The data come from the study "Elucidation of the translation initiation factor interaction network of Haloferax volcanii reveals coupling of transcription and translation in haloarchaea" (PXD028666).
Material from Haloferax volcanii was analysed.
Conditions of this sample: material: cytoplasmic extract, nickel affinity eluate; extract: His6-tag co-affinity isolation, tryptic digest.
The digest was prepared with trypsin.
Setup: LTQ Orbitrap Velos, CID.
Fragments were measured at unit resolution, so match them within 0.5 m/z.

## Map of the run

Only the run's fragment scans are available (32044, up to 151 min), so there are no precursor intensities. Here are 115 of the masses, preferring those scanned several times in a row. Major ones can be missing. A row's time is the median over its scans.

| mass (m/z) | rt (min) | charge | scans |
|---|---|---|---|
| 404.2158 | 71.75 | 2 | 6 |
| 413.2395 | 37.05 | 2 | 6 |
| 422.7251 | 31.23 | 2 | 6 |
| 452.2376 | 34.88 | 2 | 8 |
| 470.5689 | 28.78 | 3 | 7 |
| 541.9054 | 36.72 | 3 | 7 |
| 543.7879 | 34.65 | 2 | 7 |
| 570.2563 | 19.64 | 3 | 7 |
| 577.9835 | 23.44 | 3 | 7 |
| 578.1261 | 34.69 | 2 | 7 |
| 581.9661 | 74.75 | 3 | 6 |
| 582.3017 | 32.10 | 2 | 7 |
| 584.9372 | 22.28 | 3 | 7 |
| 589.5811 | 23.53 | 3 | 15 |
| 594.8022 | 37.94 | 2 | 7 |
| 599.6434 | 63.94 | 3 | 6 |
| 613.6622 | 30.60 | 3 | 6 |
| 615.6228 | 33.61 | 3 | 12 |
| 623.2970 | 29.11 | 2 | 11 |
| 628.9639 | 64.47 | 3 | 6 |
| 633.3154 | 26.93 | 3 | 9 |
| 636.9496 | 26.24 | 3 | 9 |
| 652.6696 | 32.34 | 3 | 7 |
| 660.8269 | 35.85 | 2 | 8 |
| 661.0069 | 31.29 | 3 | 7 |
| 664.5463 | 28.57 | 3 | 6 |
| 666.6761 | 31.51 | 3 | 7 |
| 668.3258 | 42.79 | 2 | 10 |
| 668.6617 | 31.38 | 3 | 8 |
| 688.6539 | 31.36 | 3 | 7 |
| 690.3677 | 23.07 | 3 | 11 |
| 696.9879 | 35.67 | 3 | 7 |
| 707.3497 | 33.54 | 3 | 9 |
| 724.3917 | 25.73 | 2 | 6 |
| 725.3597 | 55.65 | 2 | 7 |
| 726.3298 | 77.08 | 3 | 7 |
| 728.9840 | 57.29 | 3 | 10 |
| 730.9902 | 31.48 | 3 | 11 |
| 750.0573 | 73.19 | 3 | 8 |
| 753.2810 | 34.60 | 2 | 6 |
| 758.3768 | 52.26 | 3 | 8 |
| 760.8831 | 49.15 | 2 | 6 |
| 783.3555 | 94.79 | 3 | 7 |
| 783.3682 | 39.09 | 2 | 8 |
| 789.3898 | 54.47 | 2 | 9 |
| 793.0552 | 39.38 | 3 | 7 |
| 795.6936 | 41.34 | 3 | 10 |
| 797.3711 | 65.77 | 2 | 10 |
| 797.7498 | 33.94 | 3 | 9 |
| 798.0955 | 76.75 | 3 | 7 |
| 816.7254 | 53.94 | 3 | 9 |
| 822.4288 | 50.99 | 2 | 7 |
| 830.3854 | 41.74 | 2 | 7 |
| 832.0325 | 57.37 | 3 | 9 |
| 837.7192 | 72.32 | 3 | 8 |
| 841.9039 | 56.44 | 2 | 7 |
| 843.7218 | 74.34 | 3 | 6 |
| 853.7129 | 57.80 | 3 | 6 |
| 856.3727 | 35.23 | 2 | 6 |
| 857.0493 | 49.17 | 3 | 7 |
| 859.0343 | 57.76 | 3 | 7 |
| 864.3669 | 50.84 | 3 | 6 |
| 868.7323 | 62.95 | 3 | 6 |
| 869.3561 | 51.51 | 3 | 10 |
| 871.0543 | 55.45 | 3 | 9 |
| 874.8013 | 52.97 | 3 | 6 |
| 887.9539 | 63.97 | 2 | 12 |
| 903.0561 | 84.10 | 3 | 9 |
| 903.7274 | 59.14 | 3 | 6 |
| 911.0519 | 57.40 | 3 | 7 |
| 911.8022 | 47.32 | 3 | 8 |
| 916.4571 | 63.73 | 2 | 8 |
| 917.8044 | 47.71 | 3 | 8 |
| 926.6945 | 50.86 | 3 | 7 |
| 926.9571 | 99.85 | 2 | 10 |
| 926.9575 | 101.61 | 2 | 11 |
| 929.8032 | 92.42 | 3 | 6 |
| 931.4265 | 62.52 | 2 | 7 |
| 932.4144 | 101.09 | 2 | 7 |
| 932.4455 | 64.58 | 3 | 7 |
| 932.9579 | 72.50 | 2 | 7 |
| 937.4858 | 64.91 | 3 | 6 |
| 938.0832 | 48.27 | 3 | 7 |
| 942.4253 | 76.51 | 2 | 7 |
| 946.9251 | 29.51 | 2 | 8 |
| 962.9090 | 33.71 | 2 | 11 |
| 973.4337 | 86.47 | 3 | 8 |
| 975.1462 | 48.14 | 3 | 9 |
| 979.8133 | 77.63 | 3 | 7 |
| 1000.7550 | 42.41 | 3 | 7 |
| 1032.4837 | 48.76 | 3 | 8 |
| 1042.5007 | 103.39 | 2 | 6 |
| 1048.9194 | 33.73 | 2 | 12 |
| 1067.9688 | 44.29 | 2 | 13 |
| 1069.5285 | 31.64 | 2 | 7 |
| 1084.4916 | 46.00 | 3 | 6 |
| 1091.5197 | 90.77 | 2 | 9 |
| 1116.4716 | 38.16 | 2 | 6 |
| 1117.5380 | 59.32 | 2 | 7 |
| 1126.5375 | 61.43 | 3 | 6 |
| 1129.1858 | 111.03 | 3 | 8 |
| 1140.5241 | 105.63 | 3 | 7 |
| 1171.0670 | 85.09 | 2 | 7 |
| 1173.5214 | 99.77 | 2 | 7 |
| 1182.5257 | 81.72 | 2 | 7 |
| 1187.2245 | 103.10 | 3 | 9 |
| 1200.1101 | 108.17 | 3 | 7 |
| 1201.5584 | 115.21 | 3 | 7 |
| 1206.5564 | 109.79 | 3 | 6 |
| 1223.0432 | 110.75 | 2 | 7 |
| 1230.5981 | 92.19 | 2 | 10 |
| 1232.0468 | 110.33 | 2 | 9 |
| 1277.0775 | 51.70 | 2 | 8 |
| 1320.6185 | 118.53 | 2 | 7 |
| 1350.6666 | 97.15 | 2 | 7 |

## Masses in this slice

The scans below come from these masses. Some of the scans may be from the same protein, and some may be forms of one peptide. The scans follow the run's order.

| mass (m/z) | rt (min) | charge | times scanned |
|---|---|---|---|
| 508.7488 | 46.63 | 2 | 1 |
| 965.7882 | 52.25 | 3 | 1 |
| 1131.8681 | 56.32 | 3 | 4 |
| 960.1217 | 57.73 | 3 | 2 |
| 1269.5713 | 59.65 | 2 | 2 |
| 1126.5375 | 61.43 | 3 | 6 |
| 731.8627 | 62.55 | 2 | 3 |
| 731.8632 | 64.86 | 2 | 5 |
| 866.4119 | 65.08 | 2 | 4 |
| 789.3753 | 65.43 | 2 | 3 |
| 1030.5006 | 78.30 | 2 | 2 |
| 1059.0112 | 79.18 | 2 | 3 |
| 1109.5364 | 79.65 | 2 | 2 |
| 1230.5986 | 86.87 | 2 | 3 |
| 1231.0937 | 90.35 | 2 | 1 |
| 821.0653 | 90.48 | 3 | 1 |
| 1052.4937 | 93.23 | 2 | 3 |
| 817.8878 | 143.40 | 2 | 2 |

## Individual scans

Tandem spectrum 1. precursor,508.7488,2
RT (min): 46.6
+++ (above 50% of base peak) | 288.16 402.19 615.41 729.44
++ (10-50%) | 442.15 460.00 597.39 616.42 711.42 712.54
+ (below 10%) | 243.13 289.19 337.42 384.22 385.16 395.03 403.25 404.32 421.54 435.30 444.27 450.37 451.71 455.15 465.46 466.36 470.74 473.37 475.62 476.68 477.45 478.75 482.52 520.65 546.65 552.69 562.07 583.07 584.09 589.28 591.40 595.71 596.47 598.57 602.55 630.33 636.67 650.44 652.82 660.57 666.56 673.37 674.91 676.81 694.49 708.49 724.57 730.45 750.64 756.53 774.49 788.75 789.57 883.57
Proposed sequence: IETGTLNPGD (prob. 0.99)
Source protein: Elongation factor 1-alpha (tuf, A0A6C0USX6)
Fragment assignments:
b2 243.13
y3 288.16
y4-17 385.16
y4 402.19
y4 iso1 403.25
b6-18 597.39
b6-18 iso1 598.57
b6 615.41
y7 673.37
b7-18 711.42
b7 729.44
b7 iso1 730.45
y8 774.49
b9 883.57

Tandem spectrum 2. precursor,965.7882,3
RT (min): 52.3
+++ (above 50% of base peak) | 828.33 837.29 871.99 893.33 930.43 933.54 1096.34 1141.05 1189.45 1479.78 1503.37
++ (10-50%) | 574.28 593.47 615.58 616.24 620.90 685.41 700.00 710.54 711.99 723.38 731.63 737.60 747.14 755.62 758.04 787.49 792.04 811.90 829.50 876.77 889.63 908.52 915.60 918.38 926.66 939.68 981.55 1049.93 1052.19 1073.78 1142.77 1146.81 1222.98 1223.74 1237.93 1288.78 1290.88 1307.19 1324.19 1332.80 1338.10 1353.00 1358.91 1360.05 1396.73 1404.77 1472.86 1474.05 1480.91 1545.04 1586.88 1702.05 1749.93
Proposed sequence: unassigned

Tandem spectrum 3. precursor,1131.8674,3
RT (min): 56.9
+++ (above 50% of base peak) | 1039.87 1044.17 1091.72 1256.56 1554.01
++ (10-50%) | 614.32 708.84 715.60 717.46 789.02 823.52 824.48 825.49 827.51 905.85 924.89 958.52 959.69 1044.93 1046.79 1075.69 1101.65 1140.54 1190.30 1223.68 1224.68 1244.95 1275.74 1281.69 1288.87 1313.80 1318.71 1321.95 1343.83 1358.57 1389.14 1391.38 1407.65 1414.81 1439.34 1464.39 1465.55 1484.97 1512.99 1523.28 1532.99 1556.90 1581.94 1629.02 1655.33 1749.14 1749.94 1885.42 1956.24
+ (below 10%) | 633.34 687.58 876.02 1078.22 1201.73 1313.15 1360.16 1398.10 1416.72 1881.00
Proposed sequence: TVEM(+15.99)HHEEVDQAGPGDNVGFNVRGVGKDDIR (prob. 0.90)
Source protein: Elongation factor 1-alpha (tuf, A0A6C0USX6)
Fragment assignments:
b5 614.32
b14(2+) 789.02
y15(2+) 823.52
b21(2+) 1140.54
b22(2+) 1190.30
b10 1223.68
b10 iso1 1224.68
y25(2+) 1321.95
y13-18 1414.81
y28(2+) 1532.99
b29(2+) 1554.01

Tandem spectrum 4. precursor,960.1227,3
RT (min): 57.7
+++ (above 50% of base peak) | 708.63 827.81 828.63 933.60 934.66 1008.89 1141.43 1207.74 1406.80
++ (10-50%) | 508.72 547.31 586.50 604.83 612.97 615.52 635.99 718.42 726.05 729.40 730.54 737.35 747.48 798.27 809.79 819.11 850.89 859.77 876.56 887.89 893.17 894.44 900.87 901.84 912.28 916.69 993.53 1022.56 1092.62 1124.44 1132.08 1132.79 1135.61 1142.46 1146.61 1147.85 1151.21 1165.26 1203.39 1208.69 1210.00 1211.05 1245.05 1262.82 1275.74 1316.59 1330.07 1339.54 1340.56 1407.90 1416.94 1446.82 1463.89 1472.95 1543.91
Proposed sequence: TVEMHHEEVDQAGPGDNVGFNVRGVGK (prob. 0.99)
Source protein: Elongation factor 1-alpha (tuf, A0A6C0USX6)
Fragment assignments:
y6 615.52
y14(2+) 708.63
y7 729.40
y15(2+) 737.35
b15(2+) 809.79
y24(3+) 850.89
b24(3+) or y8-17 859.77
y8 876.56
y18(2+) 894.44
y9 933.60
y9 iso1 934.66
b8 993.53
b9 1092.62
b21(2+) 1132.79
y22(2+) 1141.43
y11 1146.61
b10 1207.74
b10 iso1 1208.69
y23(2+) 1210.00
y25(2+) 1339.54
b12 1406.80
b12 iso1 1407.90
b13 1463.89
y15 1472.95
y16 1543.91

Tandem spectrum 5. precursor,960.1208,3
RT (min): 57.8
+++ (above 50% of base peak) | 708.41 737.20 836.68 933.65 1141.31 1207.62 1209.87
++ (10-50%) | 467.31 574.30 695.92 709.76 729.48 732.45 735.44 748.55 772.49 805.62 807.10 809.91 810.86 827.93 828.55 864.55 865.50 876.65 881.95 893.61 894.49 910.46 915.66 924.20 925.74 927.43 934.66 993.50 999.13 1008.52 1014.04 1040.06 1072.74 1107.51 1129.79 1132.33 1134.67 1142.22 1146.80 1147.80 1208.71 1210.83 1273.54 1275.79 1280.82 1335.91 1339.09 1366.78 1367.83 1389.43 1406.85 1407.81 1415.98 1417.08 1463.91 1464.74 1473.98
Same precursor as scan 4 and at about the same time. Shared peaks include scan 4's y7, y8, y9, y11, y14(2+), y15(2+), y22(2+) and y23(2+).
Proposed sequence: TVEMHHEEVDQAGPGDNVGFNVRGVGK (prob. 0.99)
Source protein: Elongation factor 1-alpha (tuf, A0A6C0USX6)
Fragment assignments:
y14(2+) 708.41
y7 729.48
b13(2+) 732.45
b6 735.44
y15(2+) 737.20
y23(3+) 807.10
y17(2+) 836.68
b7 864.55
b7 iso1 865.50
y8 876.65
y9-18 or b17-17(2+) 915.66
b17(2+) 924.20
y9 933.65
y9 iso1 934.66
b8 993.50
y21(2+) 1072.74
y11-17 1129.79
y22(2+) 1141.31
y11 1146.80
y11 iso1 1147.80
b10 1207.62
b10 iso1 1208.71
y23(2+) 1209.87
b26(2+) 1366.78
y26(2+) 1389.43
b12 1406.85
y14 1415.98
b13 1463.91
b13 iso1 1464.74

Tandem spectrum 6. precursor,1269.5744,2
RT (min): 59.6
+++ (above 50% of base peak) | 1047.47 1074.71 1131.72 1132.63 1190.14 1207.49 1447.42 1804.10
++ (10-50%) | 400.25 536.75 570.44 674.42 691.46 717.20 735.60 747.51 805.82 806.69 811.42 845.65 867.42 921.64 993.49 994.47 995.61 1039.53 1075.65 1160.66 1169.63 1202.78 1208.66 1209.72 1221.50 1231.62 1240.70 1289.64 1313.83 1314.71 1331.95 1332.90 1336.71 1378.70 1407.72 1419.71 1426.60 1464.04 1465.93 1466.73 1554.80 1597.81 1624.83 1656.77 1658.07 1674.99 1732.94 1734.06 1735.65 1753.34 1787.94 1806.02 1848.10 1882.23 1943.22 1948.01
Against scan 5, this peptide measures about 340.21 Da lighter. The peaks in common include scan 5's b6 and b8. Shifted by that mass, divided by the ion's charge: scan 5's y23(2+) to 1039.53 (y19(2+) here).
Proposed sequence: TVEMHHEEVDQ(+0.98)AGPGDNVGFNVR (prob. 0.90); else TVEMHHEEVDQAGPGDN(+0.98)VGFNVR (prob. 0.05)
Source protein: Elongation factor 1-alpha (tuf, A0A6C0USX6)
Fragment assignments under the best match:
a5 570.44
y6-17 674.42
y6 691.46
b6 735.60
b8 993.49
y19(2+) 1039.53
y10 1074.71
y10 iso1 1075.65
y11 1131.72
y11 iso1 1132.63
y21(2+) 1169.63
y12 1202.78
y13 1331.95
y13 iso1 1332.90
b11 1336.71
b12 1407.72
y16 1674.99
y17 1804.10

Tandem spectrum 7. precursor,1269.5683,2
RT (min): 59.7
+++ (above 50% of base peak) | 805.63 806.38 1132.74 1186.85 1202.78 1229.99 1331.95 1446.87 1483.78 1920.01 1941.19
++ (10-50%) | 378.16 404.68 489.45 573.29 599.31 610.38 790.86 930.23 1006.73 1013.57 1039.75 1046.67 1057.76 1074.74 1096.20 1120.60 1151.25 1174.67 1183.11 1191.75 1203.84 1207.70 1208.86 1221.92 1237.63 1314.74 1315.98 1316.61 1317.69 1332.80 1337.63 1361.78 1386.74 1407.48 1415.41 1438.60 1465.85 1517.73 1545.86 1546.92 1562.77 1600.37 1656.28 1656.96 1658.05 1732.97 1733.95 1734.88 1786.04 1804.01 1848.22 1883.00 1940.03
Same precursor as scan 6 and at about the same time. Recurring here: that scan's y10, y12, y13, y17 and y19(2+).
Proposed sequence: TVEMHHEEVDQ(+0.98)AGPGDNVGFNVR (prob. 0.50); else TVEMHHEEVDQAGPGDNVGFN(+0.98)VR (prob. 0.20); else TVEMHHEEVDQAGPGDN(+0.98)VGFNVR (prob. 0.15)
Source protein: Elongation factor 1-alpha (tuf, A0A6C0USX6)
Fragment assignments under the best match:
y7 805.63
y19(2+) 1039.75
y10-17 1057.76
y10 1074.74
y20-18(2+) 1096.20
y12 1202.78
y12 iso1 1203.84
b10 1207.70
b10 iso1 1208.86
y13-17 1314.74
y13 1331.95
y13 iso1 1332.80
y14 1446.87
y15 1545.86
y16-18 1656.96
y17-18 1786.04
y17 1804.01
y18 1941.19

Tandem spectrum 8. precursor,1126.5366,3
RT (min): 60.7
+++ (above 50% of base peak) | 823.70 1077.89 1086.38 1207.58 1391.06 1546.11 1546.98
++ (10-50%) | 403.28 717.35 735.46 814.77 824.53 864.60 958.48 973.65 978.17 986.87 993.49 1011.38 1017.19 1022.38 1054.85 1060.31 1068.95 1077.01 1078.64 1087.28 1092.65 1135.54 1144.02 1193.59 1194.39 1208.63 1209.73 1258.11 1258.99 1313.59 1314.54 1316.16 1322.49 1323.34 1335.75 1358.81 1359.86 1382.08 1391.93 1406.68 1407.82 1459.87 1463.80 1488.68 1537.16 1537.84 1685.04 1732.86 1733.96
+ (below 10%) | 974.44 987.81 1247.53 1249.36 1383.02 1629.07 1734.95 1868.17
Against scan 3, this peptide measures about 15.99 Da lighter. The peaks in common include scan 3's y15(2+). Shifted by that mass, divided by the ion's charge: scan 3's b10 to 1207.58, b29(2+) to 1546.11.
Proposed sequence: TVEMHHEEVDQAGPGDNVGFNVRGVGKDDIR (prob. 0.90)
Source protein: Elongation factor 1-alpha (tuf, A0A6C0USX6)
Fragment assignments:
y3 403.28
b6 735.46
y15(2+) 823.70
y18(2+) 958.48
b18(2+) 973.65
y19(2+) 986.87
b8 993.49
y28(3+) 1017.19
y20(2+) 1022.38
y21(2+) 1086.38
b9 1092.65
y22(2+) 1144.02
y23(2+) 1193.59
b10 1207.58
b10 iso1 1208.63
y24(2+) 1258.11
y25(2+) 1322.49
b11 1335.75
y12-17 1358.81
y12-17 iso1 1359.86
y26(2+) 1391.06
b12 1406.68
b12 iso1 1407.82
b13 1463.80
b28(2+) 1488.68
b29(2+) 1546.11
b16 1732.86
b16 iso1 1733.96

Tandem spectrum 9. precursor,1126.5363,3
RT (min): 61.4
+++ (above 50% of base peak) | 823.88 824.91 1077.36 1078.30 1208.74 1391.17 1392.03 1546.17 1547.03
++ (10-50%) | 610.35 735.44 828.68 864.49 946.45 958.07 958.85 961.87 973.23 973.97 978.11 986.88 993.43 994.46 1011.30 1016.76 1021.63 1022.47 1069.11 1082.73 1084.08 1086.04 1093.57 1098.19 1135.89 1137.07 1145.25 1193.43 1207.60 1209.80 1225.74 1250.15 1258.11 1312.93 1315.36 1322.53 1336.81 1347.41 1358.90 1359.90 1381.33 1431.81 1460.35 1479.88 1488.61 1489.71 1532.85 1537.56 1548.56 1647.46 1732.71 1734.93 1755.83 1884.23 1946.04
The same precursor as scan 8. The peaks in common include scan 8's b29(2+), y15(2+), y18(2+), y20(2+), y21(2+), y23(2+), y24(2+) and y25(2+).
Proposed sequence: TVEMHHEEVDQAGPGDNVGFNVRGVGKDDIR (prob. 0.90)
Source protein: Elongation factor 1-alpha (tuf, A0A6C0USX6)
Fragment assignments:
b6 735.44
y15(2+) 823.88
b7 864.49
y18(2+) 958.07
b18(2+) or y27(3+) 973.23
b8 993.43
y20(2+) 1022.47
y21(2+) 1086.04
y23(2+) 1193.43
b10 1207.60
y24(2+) 1258.11
y25(2+) 1322.53
b28(2+) 1488.61
b29(2+) 1546.17
b16 1732.71

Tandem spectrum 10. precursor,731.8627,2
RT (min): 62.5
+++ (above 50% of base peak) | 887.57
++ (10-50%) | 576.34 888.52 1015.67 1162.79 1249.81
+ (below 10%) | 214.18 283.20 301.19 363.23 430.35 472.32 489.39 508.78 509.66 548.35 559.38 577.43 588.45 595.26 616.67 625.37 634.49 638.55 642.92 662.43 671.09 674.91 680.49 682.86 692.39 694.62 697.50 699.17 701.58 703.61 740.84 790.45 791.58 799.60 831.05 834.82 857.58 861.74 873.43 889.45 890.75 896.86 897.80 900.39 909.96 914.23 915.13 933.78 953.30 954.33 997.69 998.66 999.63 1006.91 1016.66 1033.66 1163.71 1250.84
Proposed sequence: NVSFQPSDVGGEVK (prob. 0.99)
Source protein: Elongation factor 1-alpha (tuf, A0A6C0USX6)
Fragment assignments:
b2 214.18
b3-18 283.20
b3 301.19
b4-18 430.35
y5-17 472.32
y5 489.39
a5 548.35
b5-17 559.38
b5 576.34
b5 iso1 577.43
y6 588.45
y12(2+) 625.37
y13(2+) 674.91
y7 703.61
y8 790.45
b8-18 857.58
y9 887.57
y9 iso1 888.52
y10-18 997.69
y10-17 998.66
y10-17 iso1 999.63
y10 1015.67
y10 iso1 1016.66
y11 1162.79
y11 iso1 1163.71
y12 1249.81
y12 iso1 1250.84

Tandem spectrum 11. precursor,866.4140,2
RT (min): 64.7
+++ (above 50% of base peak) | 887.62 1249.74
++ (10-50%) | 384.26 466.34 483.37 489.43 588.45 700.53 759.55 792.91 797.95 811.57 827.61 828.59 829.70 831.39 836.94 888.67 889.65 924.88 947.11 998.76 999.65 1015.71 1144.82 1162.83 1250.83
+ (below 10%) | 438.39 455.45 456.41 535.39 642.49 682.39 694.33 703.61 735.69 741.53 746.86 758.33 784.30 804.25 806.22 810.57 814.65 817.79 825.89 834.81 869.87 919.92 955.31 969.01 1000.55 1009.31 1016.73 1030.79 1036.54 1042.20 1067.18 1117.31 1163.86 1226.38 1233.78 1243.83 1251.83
Relative to scan 10, the neutral mass is about 269.10 Da heavier. The peaks in common include that scan's y5, y6, y7, y9, y10, y11 and y12. Moved by the same mass: that scan's b2 to 483.37 (b5 here).
Proposed sequence: PGDNVSFQPSDVGGEVK (prob. 0.99)
Source protein: Elongation factor 1-alpha (tuf, A0A6C0USX6)
Fragment assignments:
b4 384.26
a5 455.45
b5-17 466.34
b5 483.37
y5 489.43
y6 588.45
b7-17 700.53
y7 703.61
b8-18 827.61
b8-17 828.59
b8-17 iso1 829.70
y9 887.62
y9 iso1 888.67
y10 1015.71
y10 iso1 1016.73
y11 1162.83
y11 iso1 1163.86
b12 1243.83
y12 1249.74
y12 iso1 1250.83

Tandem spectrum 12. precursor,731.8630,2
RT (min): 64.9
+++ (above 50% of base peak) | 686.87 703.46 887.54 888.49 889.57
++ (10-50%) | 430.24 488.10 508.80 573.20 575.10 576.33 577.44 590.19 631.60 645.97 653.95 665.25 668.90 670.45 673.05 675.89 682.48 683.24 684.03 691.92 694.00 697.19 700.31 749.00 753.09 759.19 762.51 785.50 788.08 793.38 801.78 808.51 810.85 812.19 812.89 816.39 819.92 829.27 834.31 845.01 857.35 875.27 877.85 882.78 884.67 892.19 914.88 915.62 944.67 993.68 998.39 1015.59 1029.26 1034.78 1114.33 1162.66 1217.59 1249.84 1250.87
Same precursor as scan 10, but 2 min later. The peaks in common include scan 10's b5, y7, y9, y10, y11 and y12.
Proposed sequence: NVSFQPSDVGGEVK (prob. 0.99)
Source protein: Elongation factor 1-alpha (tuf, A0A6C0USX6)
Fragment assignments:
b4-18 430.24
b5 576.33
y7 703.46
y9 887.54
y10 1015.59
y11 1162.66
b12 1217.59
y12 1249.84
y12 iso1 1250.87

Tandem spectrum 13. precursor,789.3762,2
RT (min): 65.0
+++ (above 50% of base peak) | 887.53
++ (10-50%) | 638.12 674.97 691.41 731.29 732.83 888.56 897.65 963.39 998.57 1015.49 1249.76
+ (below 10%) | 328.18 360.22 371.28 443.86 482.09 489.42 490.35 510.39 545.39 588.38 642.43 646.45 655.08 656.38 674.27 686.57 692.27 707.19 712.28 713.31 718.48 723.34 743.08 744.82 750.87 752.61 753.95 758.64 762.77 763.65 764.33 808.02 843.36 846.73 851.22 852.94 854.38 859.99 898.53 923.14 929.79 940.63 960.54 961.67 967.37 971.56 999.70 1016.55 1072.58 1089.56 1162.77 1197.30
Compared with scan 12, this peptide measures about 115.03 Da heavier. The peaks in common include scan 12's y9, y10, y11 and y12. Moved by the same mass: scan 12's b5 to 691.41 (b6 here).
Proposed sequence: DNVSFQPSDVGGEVK (prob. 0.99)
Source protein: Elongation factor 1-alpha (tuf, A0A6C0USX6)
Fragment assignments:
y5 489.42
b5-18 545.39
y6 588.38
b6-17 674.27
y13(2+) 674.97
b6 691.41
b6 iso1 692.27
y9 887.53
y9 iso1 888.56
y10-17 998.57
y10-17 iso1 999.70
y10 1015.49
y10 iso1 1016.55
b10-17 1072.58
b10 1089.56
y11 1162.77
y12 1249.76

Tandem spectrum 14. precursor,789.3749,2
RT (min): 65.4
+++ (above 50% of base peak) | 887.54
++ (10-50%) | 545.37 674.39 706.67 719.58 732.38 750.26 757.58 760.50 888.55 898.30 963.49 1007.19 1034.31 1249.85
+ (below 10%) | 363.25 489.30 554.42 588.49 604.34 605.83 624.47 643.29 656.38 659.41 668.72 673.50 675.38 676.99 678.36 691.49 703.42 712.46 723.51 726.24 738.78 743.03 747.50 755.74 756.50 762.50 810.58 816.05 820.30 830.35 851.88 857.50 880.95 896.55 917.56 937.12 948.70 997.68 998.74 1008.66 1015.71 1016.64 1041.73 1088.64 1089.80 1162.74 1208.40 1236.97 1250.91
The same precursor as scan 13 and at about the same time. Shared peaks include scan 13's b6, b10, y5, y6, y9, y10, y11 and y12.
Proposed sequence: DNVSFQPSDVGGEVK (prob. 0.99)
Source protein: Elongation factor 1-alpha (tuf, A0A6C0USX6)
Fragment assignments:
y5 489.30
b5-18 545.37
y6 588.49
b6-18 673.50
b6-17 674.39
b6-17 iso1 675.38
b6 691.49
y7 703.42
a7 760.50
b8-18 857.50
y9 887.54
y9 iso1 888.55
y10-18 997.68
y10 1015.71
b10 1089.80
y11 1162.74
y12 1249.85
y12 iso1 1250.91

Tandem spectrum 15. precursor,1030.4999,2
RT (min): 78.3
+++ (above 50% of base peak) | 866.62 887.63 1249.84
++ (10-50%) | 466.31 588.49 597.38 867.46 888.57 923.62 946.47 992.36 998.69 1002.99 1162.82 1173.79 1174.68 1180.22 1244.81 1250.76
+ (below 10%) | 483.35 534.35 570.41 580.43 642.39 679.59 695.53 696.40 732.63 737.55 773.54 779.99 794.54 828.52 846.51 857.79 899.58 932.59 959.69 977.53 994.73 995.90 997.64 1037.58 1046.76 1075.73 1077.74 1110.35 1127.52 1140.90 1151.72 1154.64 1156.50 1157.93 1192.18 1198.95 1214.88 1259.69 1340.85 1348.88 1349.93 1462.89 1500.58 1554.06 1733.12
Compared with scan 11, the neutral mass is about 328.17 Da heavier. The peaks in common include that scan's y6, y9, y11 and y12.
Proposed sequence: TLNPGDNVSFQPSDVGGEVK (prob. 0.90)
Source protein: Elongation factor 1-alpha (tuf, A0A6C0USX6)
Fragment assignments:
b5-17 466.31
b5 483.35
b6-18 580.43
y6 588.49
b7-17 695.53
y8-17 773.54
b8-17 794.54
y17(2+) 866.62
y9 887.63
y9 iso1 888.57
y18(2+) 923.62
y10-18 997.64
y10-17 998.69
y11 1162.82
b11 1173.79
b11 iso1 1174.68
y12 1249.84
y12 iso1 1250.76
b13-17 1340.85
y13 1348.88
y14 1462.89
b15-18 1554.06

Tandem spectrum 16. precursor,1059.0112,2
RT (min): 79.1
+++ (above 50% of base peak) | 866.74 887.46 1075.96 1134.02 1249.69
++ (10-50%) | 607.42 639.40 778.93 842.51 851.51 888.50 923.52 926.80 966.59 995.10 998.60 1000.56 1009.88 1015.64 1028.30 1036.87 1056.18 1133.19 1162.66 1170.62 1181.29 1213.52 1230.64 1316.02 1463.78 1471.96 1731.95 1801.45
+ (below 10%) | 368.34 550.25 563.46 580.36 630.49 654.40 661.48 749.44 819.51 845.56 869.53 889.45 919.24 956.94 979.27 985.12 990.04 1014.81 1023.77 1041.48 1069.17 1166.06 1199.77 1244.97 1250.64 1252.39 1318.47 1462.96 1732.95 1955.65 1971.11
Compared with scan 15, the neutral mass is about 57.02 Da heavier. Shared peaks include scan 15's y9, y11, y12, y14, y17(2+) and y18(2+). Moved by the same mass: that scan's b11 to 1230.64 (b12 here).
Proposed sequence: GTLNPGDNVSFQPSDVGGEVK (prob. 0.90)
Source protein: Elongation factor 1-alpha (tuf, A0A6C0USX6)
Fragment assignments:
b4-18 368.34
b9-17 851.51
y17(2+) 866.74
y9-18 869.53
y9 887.46
y9 iso1 888.50
y18(2+) 923.52
y10-17 998.60
y10 1015.64
y11 1162.66
b12 1230.64
y12 1249.69
y12 iso1 1250.64
y14 1462.96
y17 1731.95
y17 iso1 1732.95
b20 1971.11

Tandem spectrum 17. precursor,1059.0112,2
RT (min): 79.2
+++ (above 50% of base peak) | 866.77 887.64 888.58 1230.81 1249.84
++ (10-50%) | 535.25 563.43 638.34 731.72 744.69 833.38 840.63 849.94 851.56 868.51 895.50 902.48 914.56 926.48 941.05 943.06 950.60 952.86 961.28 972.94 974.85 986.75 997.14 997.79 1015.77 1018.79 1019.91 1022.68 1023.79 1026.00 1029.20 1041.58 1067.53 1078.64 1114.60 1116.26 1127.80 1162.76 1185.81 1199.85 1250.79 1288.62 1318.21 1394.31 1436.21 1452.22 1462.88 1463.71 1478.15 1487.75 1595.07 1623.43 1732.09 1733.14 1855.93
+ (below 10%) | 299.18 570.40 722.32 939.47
The same precursor as scan 16 and at about the same time. The peaks in common include that scan's b12, y9, y10, y11, y12, y14, y17 and y17(2+).
Proposed sequence: GTLNPGDNVSFQPSDVGGEVK (prob. 0.85)
Source protein: Elongation factor 1-alpha (tuf, A0A6C0USX6)
Fragment assignments:
y6-18 570.40
b7-17 638.34
a9 840.63
b9-17 851.56
y17(2+) 866.77
b9 868.51
y9 887.64
y10 1015.77
y11 1162.76
b12 1230.81
y12 1249.84
y12 iso1 1250.79
y14 1462.88
y17 1732.09
y17 iso1 1733.14

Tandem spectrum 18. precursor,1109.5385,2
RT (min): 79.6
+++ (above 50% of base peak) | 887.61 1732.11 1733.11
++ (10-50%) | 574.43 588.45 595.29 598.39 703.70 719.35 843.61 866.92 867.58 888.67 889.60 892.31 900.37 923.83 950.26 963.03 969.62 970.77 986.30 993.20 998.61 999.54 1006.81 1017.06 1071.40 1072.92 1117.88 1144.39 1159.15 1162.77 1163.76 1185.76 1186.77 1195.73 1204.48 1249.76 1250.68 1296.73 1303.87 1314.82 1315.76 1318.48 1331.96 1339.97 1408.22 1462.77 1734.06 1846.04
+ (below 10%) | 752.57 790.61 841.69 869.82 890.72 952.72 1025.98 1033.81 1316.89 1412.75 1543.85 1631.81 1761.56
Against scan 16, this peptide measures about 101.05 Da heavier. The peaks in common include that scan's y9, y11, y12, y14, y17 and y18(2+). Shifted by that mass: scan 16's b12 to 1331.96 (b13 here).
Proposed sequence: TGTLNPGDNVSFQPSDVGGEVK (prob. 0.90)
Source protein: Elongation factor 1-alpha (tuf, A0A6C0USX6)
Fragment assignments:
y6 588.45
y7 703.70
y8 790.61
y9 887.61
y9 iso1 888.67
y18(2+) 923.83
b10-17 952.72
b10 969.62
b10 iso1 970.77
y10-17 998.61
y10-17 iso1 999.54
y11 1162.77
b12-18 1185.76
y12 1249.76
b13-17 1314.82
b13 1331.96
y14 1462.77
y17 1732.11
y17 iso1 1733.11
y18 1846.04

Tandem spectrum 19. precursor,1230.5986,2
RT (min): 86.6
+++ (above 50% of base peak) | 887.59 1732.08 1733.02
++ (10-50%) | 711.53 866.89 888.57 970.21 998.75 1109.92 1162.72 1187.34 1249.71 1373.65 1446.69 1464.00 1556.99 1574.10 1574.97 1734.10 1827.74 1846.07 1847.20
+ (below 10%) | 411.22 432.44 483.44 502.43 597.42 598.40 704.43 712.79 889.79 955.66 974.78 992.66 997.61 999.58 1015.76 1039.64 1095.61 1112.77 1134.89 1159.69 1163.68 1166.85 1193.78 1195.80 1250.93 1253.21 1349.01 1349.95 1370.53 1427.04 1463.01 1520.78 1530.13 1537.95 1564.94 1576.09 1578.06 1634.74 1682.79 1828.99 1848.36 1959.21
Compared with scan 18, the neutral mass is about 242.12 Da heavier. The peaks in common include scan 18's y9, y11, y12, y14, y17 and y18. Moved by the same mass: scan 18's b13 to 1574.10 (b15 here).
Proposed sequence: IETGTLNPGDNVSFQPSDVGGEVK (prob. 0.99)
Source protein: Elongation factor 1-alpha (tuf, A0A6C0USX6)
Fragment assignments:
y4 432.44
b5 502.43
b6-18 597.42
b7-18 711.53
b7-17 712.79
y17(2+) or b9-17 866.89
y9 887.59
y9 iso1 888.57
y10-18 997.61
b10 998.75
b10 iso1 999.58
y10 1015.76
b11-17 1095.61
y22(2+) 1109.92
b11 1112.77
y11 1162.72
y11 iso1 1163.68
b12-18 1193.78
y12 1249.71
y13 1349.01
y13 iso1 1349.95
y14 1463.01
b15-17 1556.99
b15 1574.10
y15 1578.06
y17 1732.08
y17 iso1 1733.02
y18 1846.07
y18 iso1 1847.20
y19 1959.21

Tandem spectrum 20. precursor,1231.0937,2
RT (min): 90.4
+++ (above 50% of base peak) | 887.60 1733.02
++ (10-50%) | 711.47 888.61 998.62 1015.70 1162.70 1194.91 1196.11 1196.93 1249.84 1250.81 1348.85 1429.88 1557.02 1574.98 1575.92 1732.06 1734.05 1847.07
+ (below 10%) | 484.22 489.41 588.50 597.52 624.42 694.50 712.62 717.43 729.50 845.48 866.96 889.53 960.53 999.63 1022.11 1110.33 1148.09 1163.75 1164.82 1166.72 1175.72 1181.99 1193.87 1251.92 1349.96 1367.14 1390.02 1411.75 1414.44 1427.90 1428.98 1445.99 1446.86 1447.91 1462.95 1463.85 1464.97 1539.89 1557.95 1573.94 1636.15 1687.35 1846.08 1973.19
Relative to scan 19, this peptide measures about 0.99 Da heavier. Recurring here: that scan's b10, y9, y10, y11, y12, y13 and y22(2+).
Proposed sequence: IETGTLNPGDN(+0.98)VSFQPSDVGGEVK (prob. 0.85)
Source protein: Elongation factor 1-alpha (tuf, A0A6C0USX6)
Fragment assignments:
y5 489.41
y6 588.50
b6-18 597.52
b7-18 711.47
b7 729.50
y17(2+) 866.96
y9 887.60
y9 iso1 888.61
b10 998.62
b10 iso1 999.63
y10 1015.70
y20-18(2+) 1022.11
y22(2+) 1110.33
y11 1162.70
y11 iso1 1163.75
y12 1249.84
y12 iso1 1250.81
y13 1348.85
y13 iso1 1349.96
b14-18 1428.98
b14-17 1429.88
y14 1463.85
y14 iso1 1464.97
b15-18 1557.02
b15-18 iso1 1557.95
b15 1574.98
b15 iso1 1575.92
y17 1733.02
y17 iso1 1734.05
y18 1847.07
b19 1973.19

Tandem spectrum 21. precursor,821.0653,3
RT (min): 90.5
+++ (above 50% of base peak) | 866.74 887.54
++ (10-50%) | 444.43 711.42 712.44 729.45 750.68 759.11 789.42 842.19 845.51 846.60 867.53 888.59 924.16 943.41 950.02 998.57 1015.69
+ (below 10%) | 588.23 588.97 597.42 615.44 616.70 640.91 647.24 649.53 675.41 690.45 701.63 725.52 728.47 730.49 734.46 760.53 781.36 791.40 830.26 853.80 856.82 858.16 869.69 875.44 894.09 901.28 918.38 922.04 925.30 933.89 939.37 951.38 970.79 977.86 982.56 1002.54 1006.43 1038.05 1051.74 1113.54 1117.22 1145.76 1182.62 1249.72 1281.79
The same neutral mass as scan 20, at another charge and at about the same time. Recurring here: that scan's b7, b10, y9, y12 and y17(2+).
Proposed sequence: IETGTLNPGDN(+0.98)VSFQPSDVGGEVK (prob. 0.55); else IETGTLN(+0.98)PGDNVSFQPSDVGGEVK (prob. 0.10); else IETGTLNPGDNVSFQ(+0.98)PSDVGGEVK (prob. 0.05); else IETGTLNPGDNVSFQPSDVGGEVK selected as M+1 (prob. 0.05)
Source protein: Elongation factor 1-alpha (tuf, A0A6C0USX6), if the peptide is right
Fragment assignments under the best match:
y9(2+) 444.43
b6-18 597.42
b6 615.44
b7-18 711.42
b7 729.45
b7 iso1 730.49
y17-18(2+) 858.16
y17(2+) 866.74
y9 887.54
y9 iso1 888.59
y18(2+) 924.16
b10 998.57
b20(2+) or y10 1015.69
b11 1113.54
y12 1249.72

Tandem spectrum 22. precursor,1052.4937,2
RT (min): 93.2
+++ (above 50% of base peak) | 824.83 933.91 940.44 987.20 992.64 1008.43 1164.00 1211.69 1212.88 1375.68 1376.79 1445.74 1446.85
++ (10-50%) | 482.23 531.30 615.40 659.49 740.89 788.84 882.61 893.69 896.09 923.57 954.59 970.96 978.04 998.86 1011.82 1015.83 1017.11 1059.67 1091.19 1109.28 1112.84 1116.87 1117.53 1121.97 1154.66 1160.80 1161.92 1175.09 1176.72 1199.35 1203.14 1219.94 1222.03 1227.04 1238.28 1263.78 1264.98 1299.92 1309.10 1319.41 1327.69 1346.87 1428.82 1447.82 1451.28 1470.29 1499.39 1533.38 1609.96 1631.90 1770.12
Against scan 19, the neutral mass is about 356.21 Da lighter. Moved by the same mass: scan 19's y9 to 531.30 (y6 here), y10 to 659.49 (y7 here), y13 to 992.64 (y10 here), y17 to 1375.68 (y14 here).
Proposed sequence: IETGTLNPGDNVSFQPSDVGG (prob. 0.65)
Source protein: Elongation factor 1-alpha (tuf, A0A6C0USX6), if the peptide is right
Fragment assignments:
y6 531.30
b6 615.40
y7 659.49
y10 992.64
b12 1211.69
b12 iso1 1212.88
y14 1375.68
y14 iso1 1376.79
b14 1445.74
b14 iso1 1446.85

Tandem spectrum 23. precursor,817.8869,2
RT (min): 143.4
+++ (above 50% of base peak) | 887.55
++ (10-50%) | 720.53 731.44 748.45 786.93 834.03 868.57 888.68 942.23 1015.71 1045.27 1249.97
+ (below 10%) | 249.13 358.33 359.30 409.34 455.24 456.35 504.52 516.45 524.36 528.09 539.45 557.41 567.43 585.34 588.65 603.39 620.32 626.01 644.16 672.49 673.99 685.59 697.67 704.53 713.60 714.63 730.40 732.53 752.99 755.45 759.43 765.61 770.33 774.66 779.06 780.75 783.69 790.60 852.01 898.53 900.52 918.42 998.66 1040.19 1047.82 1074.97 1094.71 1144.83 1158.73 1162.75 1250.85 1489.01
Relative to scan 13, the neutral mass is about 57.02 Da heavier. The peaks in common include scan 13's y6, y9, y10, y11 and y12. Shifted by that mass: that scan's b6 to 748.45 (b7 here).
Proposed sequence: GDNVSFQPSDVGGEVK (prob. 0.99)
Source protein: Elongation factor 1-alpha (tuf, A0A6C0USX6)
Fragment assignments:
b5-18 455.24
b5-17 456.35
y6 588.65
b6-17 603.39
b6 620.32
y7-18 685.59
a7 720.53
b7-18 730.40
b7-17 731.44
b7-17 iso1 732.53
b7 748.45
y15-18(2+) 780.75
y8 790.60
y9 887.55
y9 iso1 888.68
y10-17 998.66
y10 1015.71
y11-18 1144.83
y11 1162.75
y12 1249.97
y12 iso1 1250.85
b15 1489.01

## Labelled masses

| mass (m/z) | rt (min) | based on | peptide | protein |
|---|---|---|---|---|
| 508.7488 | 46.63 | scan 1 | IETGTLNPGD | tuf |
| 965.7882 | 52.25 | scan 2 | no label | - |
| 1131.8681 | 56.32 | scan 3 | TVEM(+15.99)HHEEVDQAGPGDNVGFNVRGVGKDDIR | tuf |
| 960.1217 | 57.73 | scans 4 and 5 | TVEMHHEEVDQAGPGDNVGFNVRGVGK | tuf |
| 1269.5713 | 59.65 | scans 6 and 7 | TVEMHHEEVDQ(+0.98)AGPGDNVGFNVR (site uncertain) | tuf |
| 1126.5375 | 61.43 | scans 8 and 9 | TVEMHHEEVDQAGPGDNVGFNVRGVGKDDIR | tuf |
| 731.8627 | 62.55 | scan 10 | NVSFQPSDVGGEVK | tuf |
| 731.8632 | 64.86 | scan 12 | NVSFQPSDVGGEVK | tuf |
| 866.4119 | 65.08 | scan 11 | PGDNVSFQPSDVGGEVK | tuf |
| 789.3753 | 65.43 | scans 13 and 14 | DNVSFQPSDVGGEVK | tuf |
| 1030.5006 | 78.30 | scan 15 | TLNPGDNVSFQPSDVGGEVK | tuf |
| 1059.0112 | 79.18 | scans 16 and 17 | GTLNPGDNVSFQPSDVGGEVK | tuf |
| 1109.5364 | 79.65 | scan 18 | TGTLNPGDNVSFQPSDVGGEVK | tuf |
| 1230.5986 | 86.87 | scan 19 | IETGTLNPGDNVSFQPSDVGGEVK | tuf |
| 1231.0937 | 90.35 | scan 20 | IETGTLNPGDN(+0.98)VSFQPSDVGGEVK | tuf |
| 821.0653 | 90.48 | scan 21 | IETGTLNPGDN(+0.98)VSFQPSDVGGEVK (uncertain) | tuf, if the peptide is right |
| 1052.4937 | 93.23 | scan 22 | IETGTLNPGDNVSFQPSDVGG (uncertain) | tuf, if the peptide is right |
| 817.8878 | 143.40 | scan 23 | GDNVSFQPSDVGGEVK | tuf |

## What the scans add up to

- Scans 1, 3, 4, 5, 6, 7, 8, 9, 10, 11, 12, 13, 14, 15, 16, 17, 18, 19, 20 and 23: 12 peptides of Elongation factor 1-alpha (tuf, A0A6C0USX6). These scans cover residues 245-299 of its 421 residues. Scans 21 and 22 may belong here too.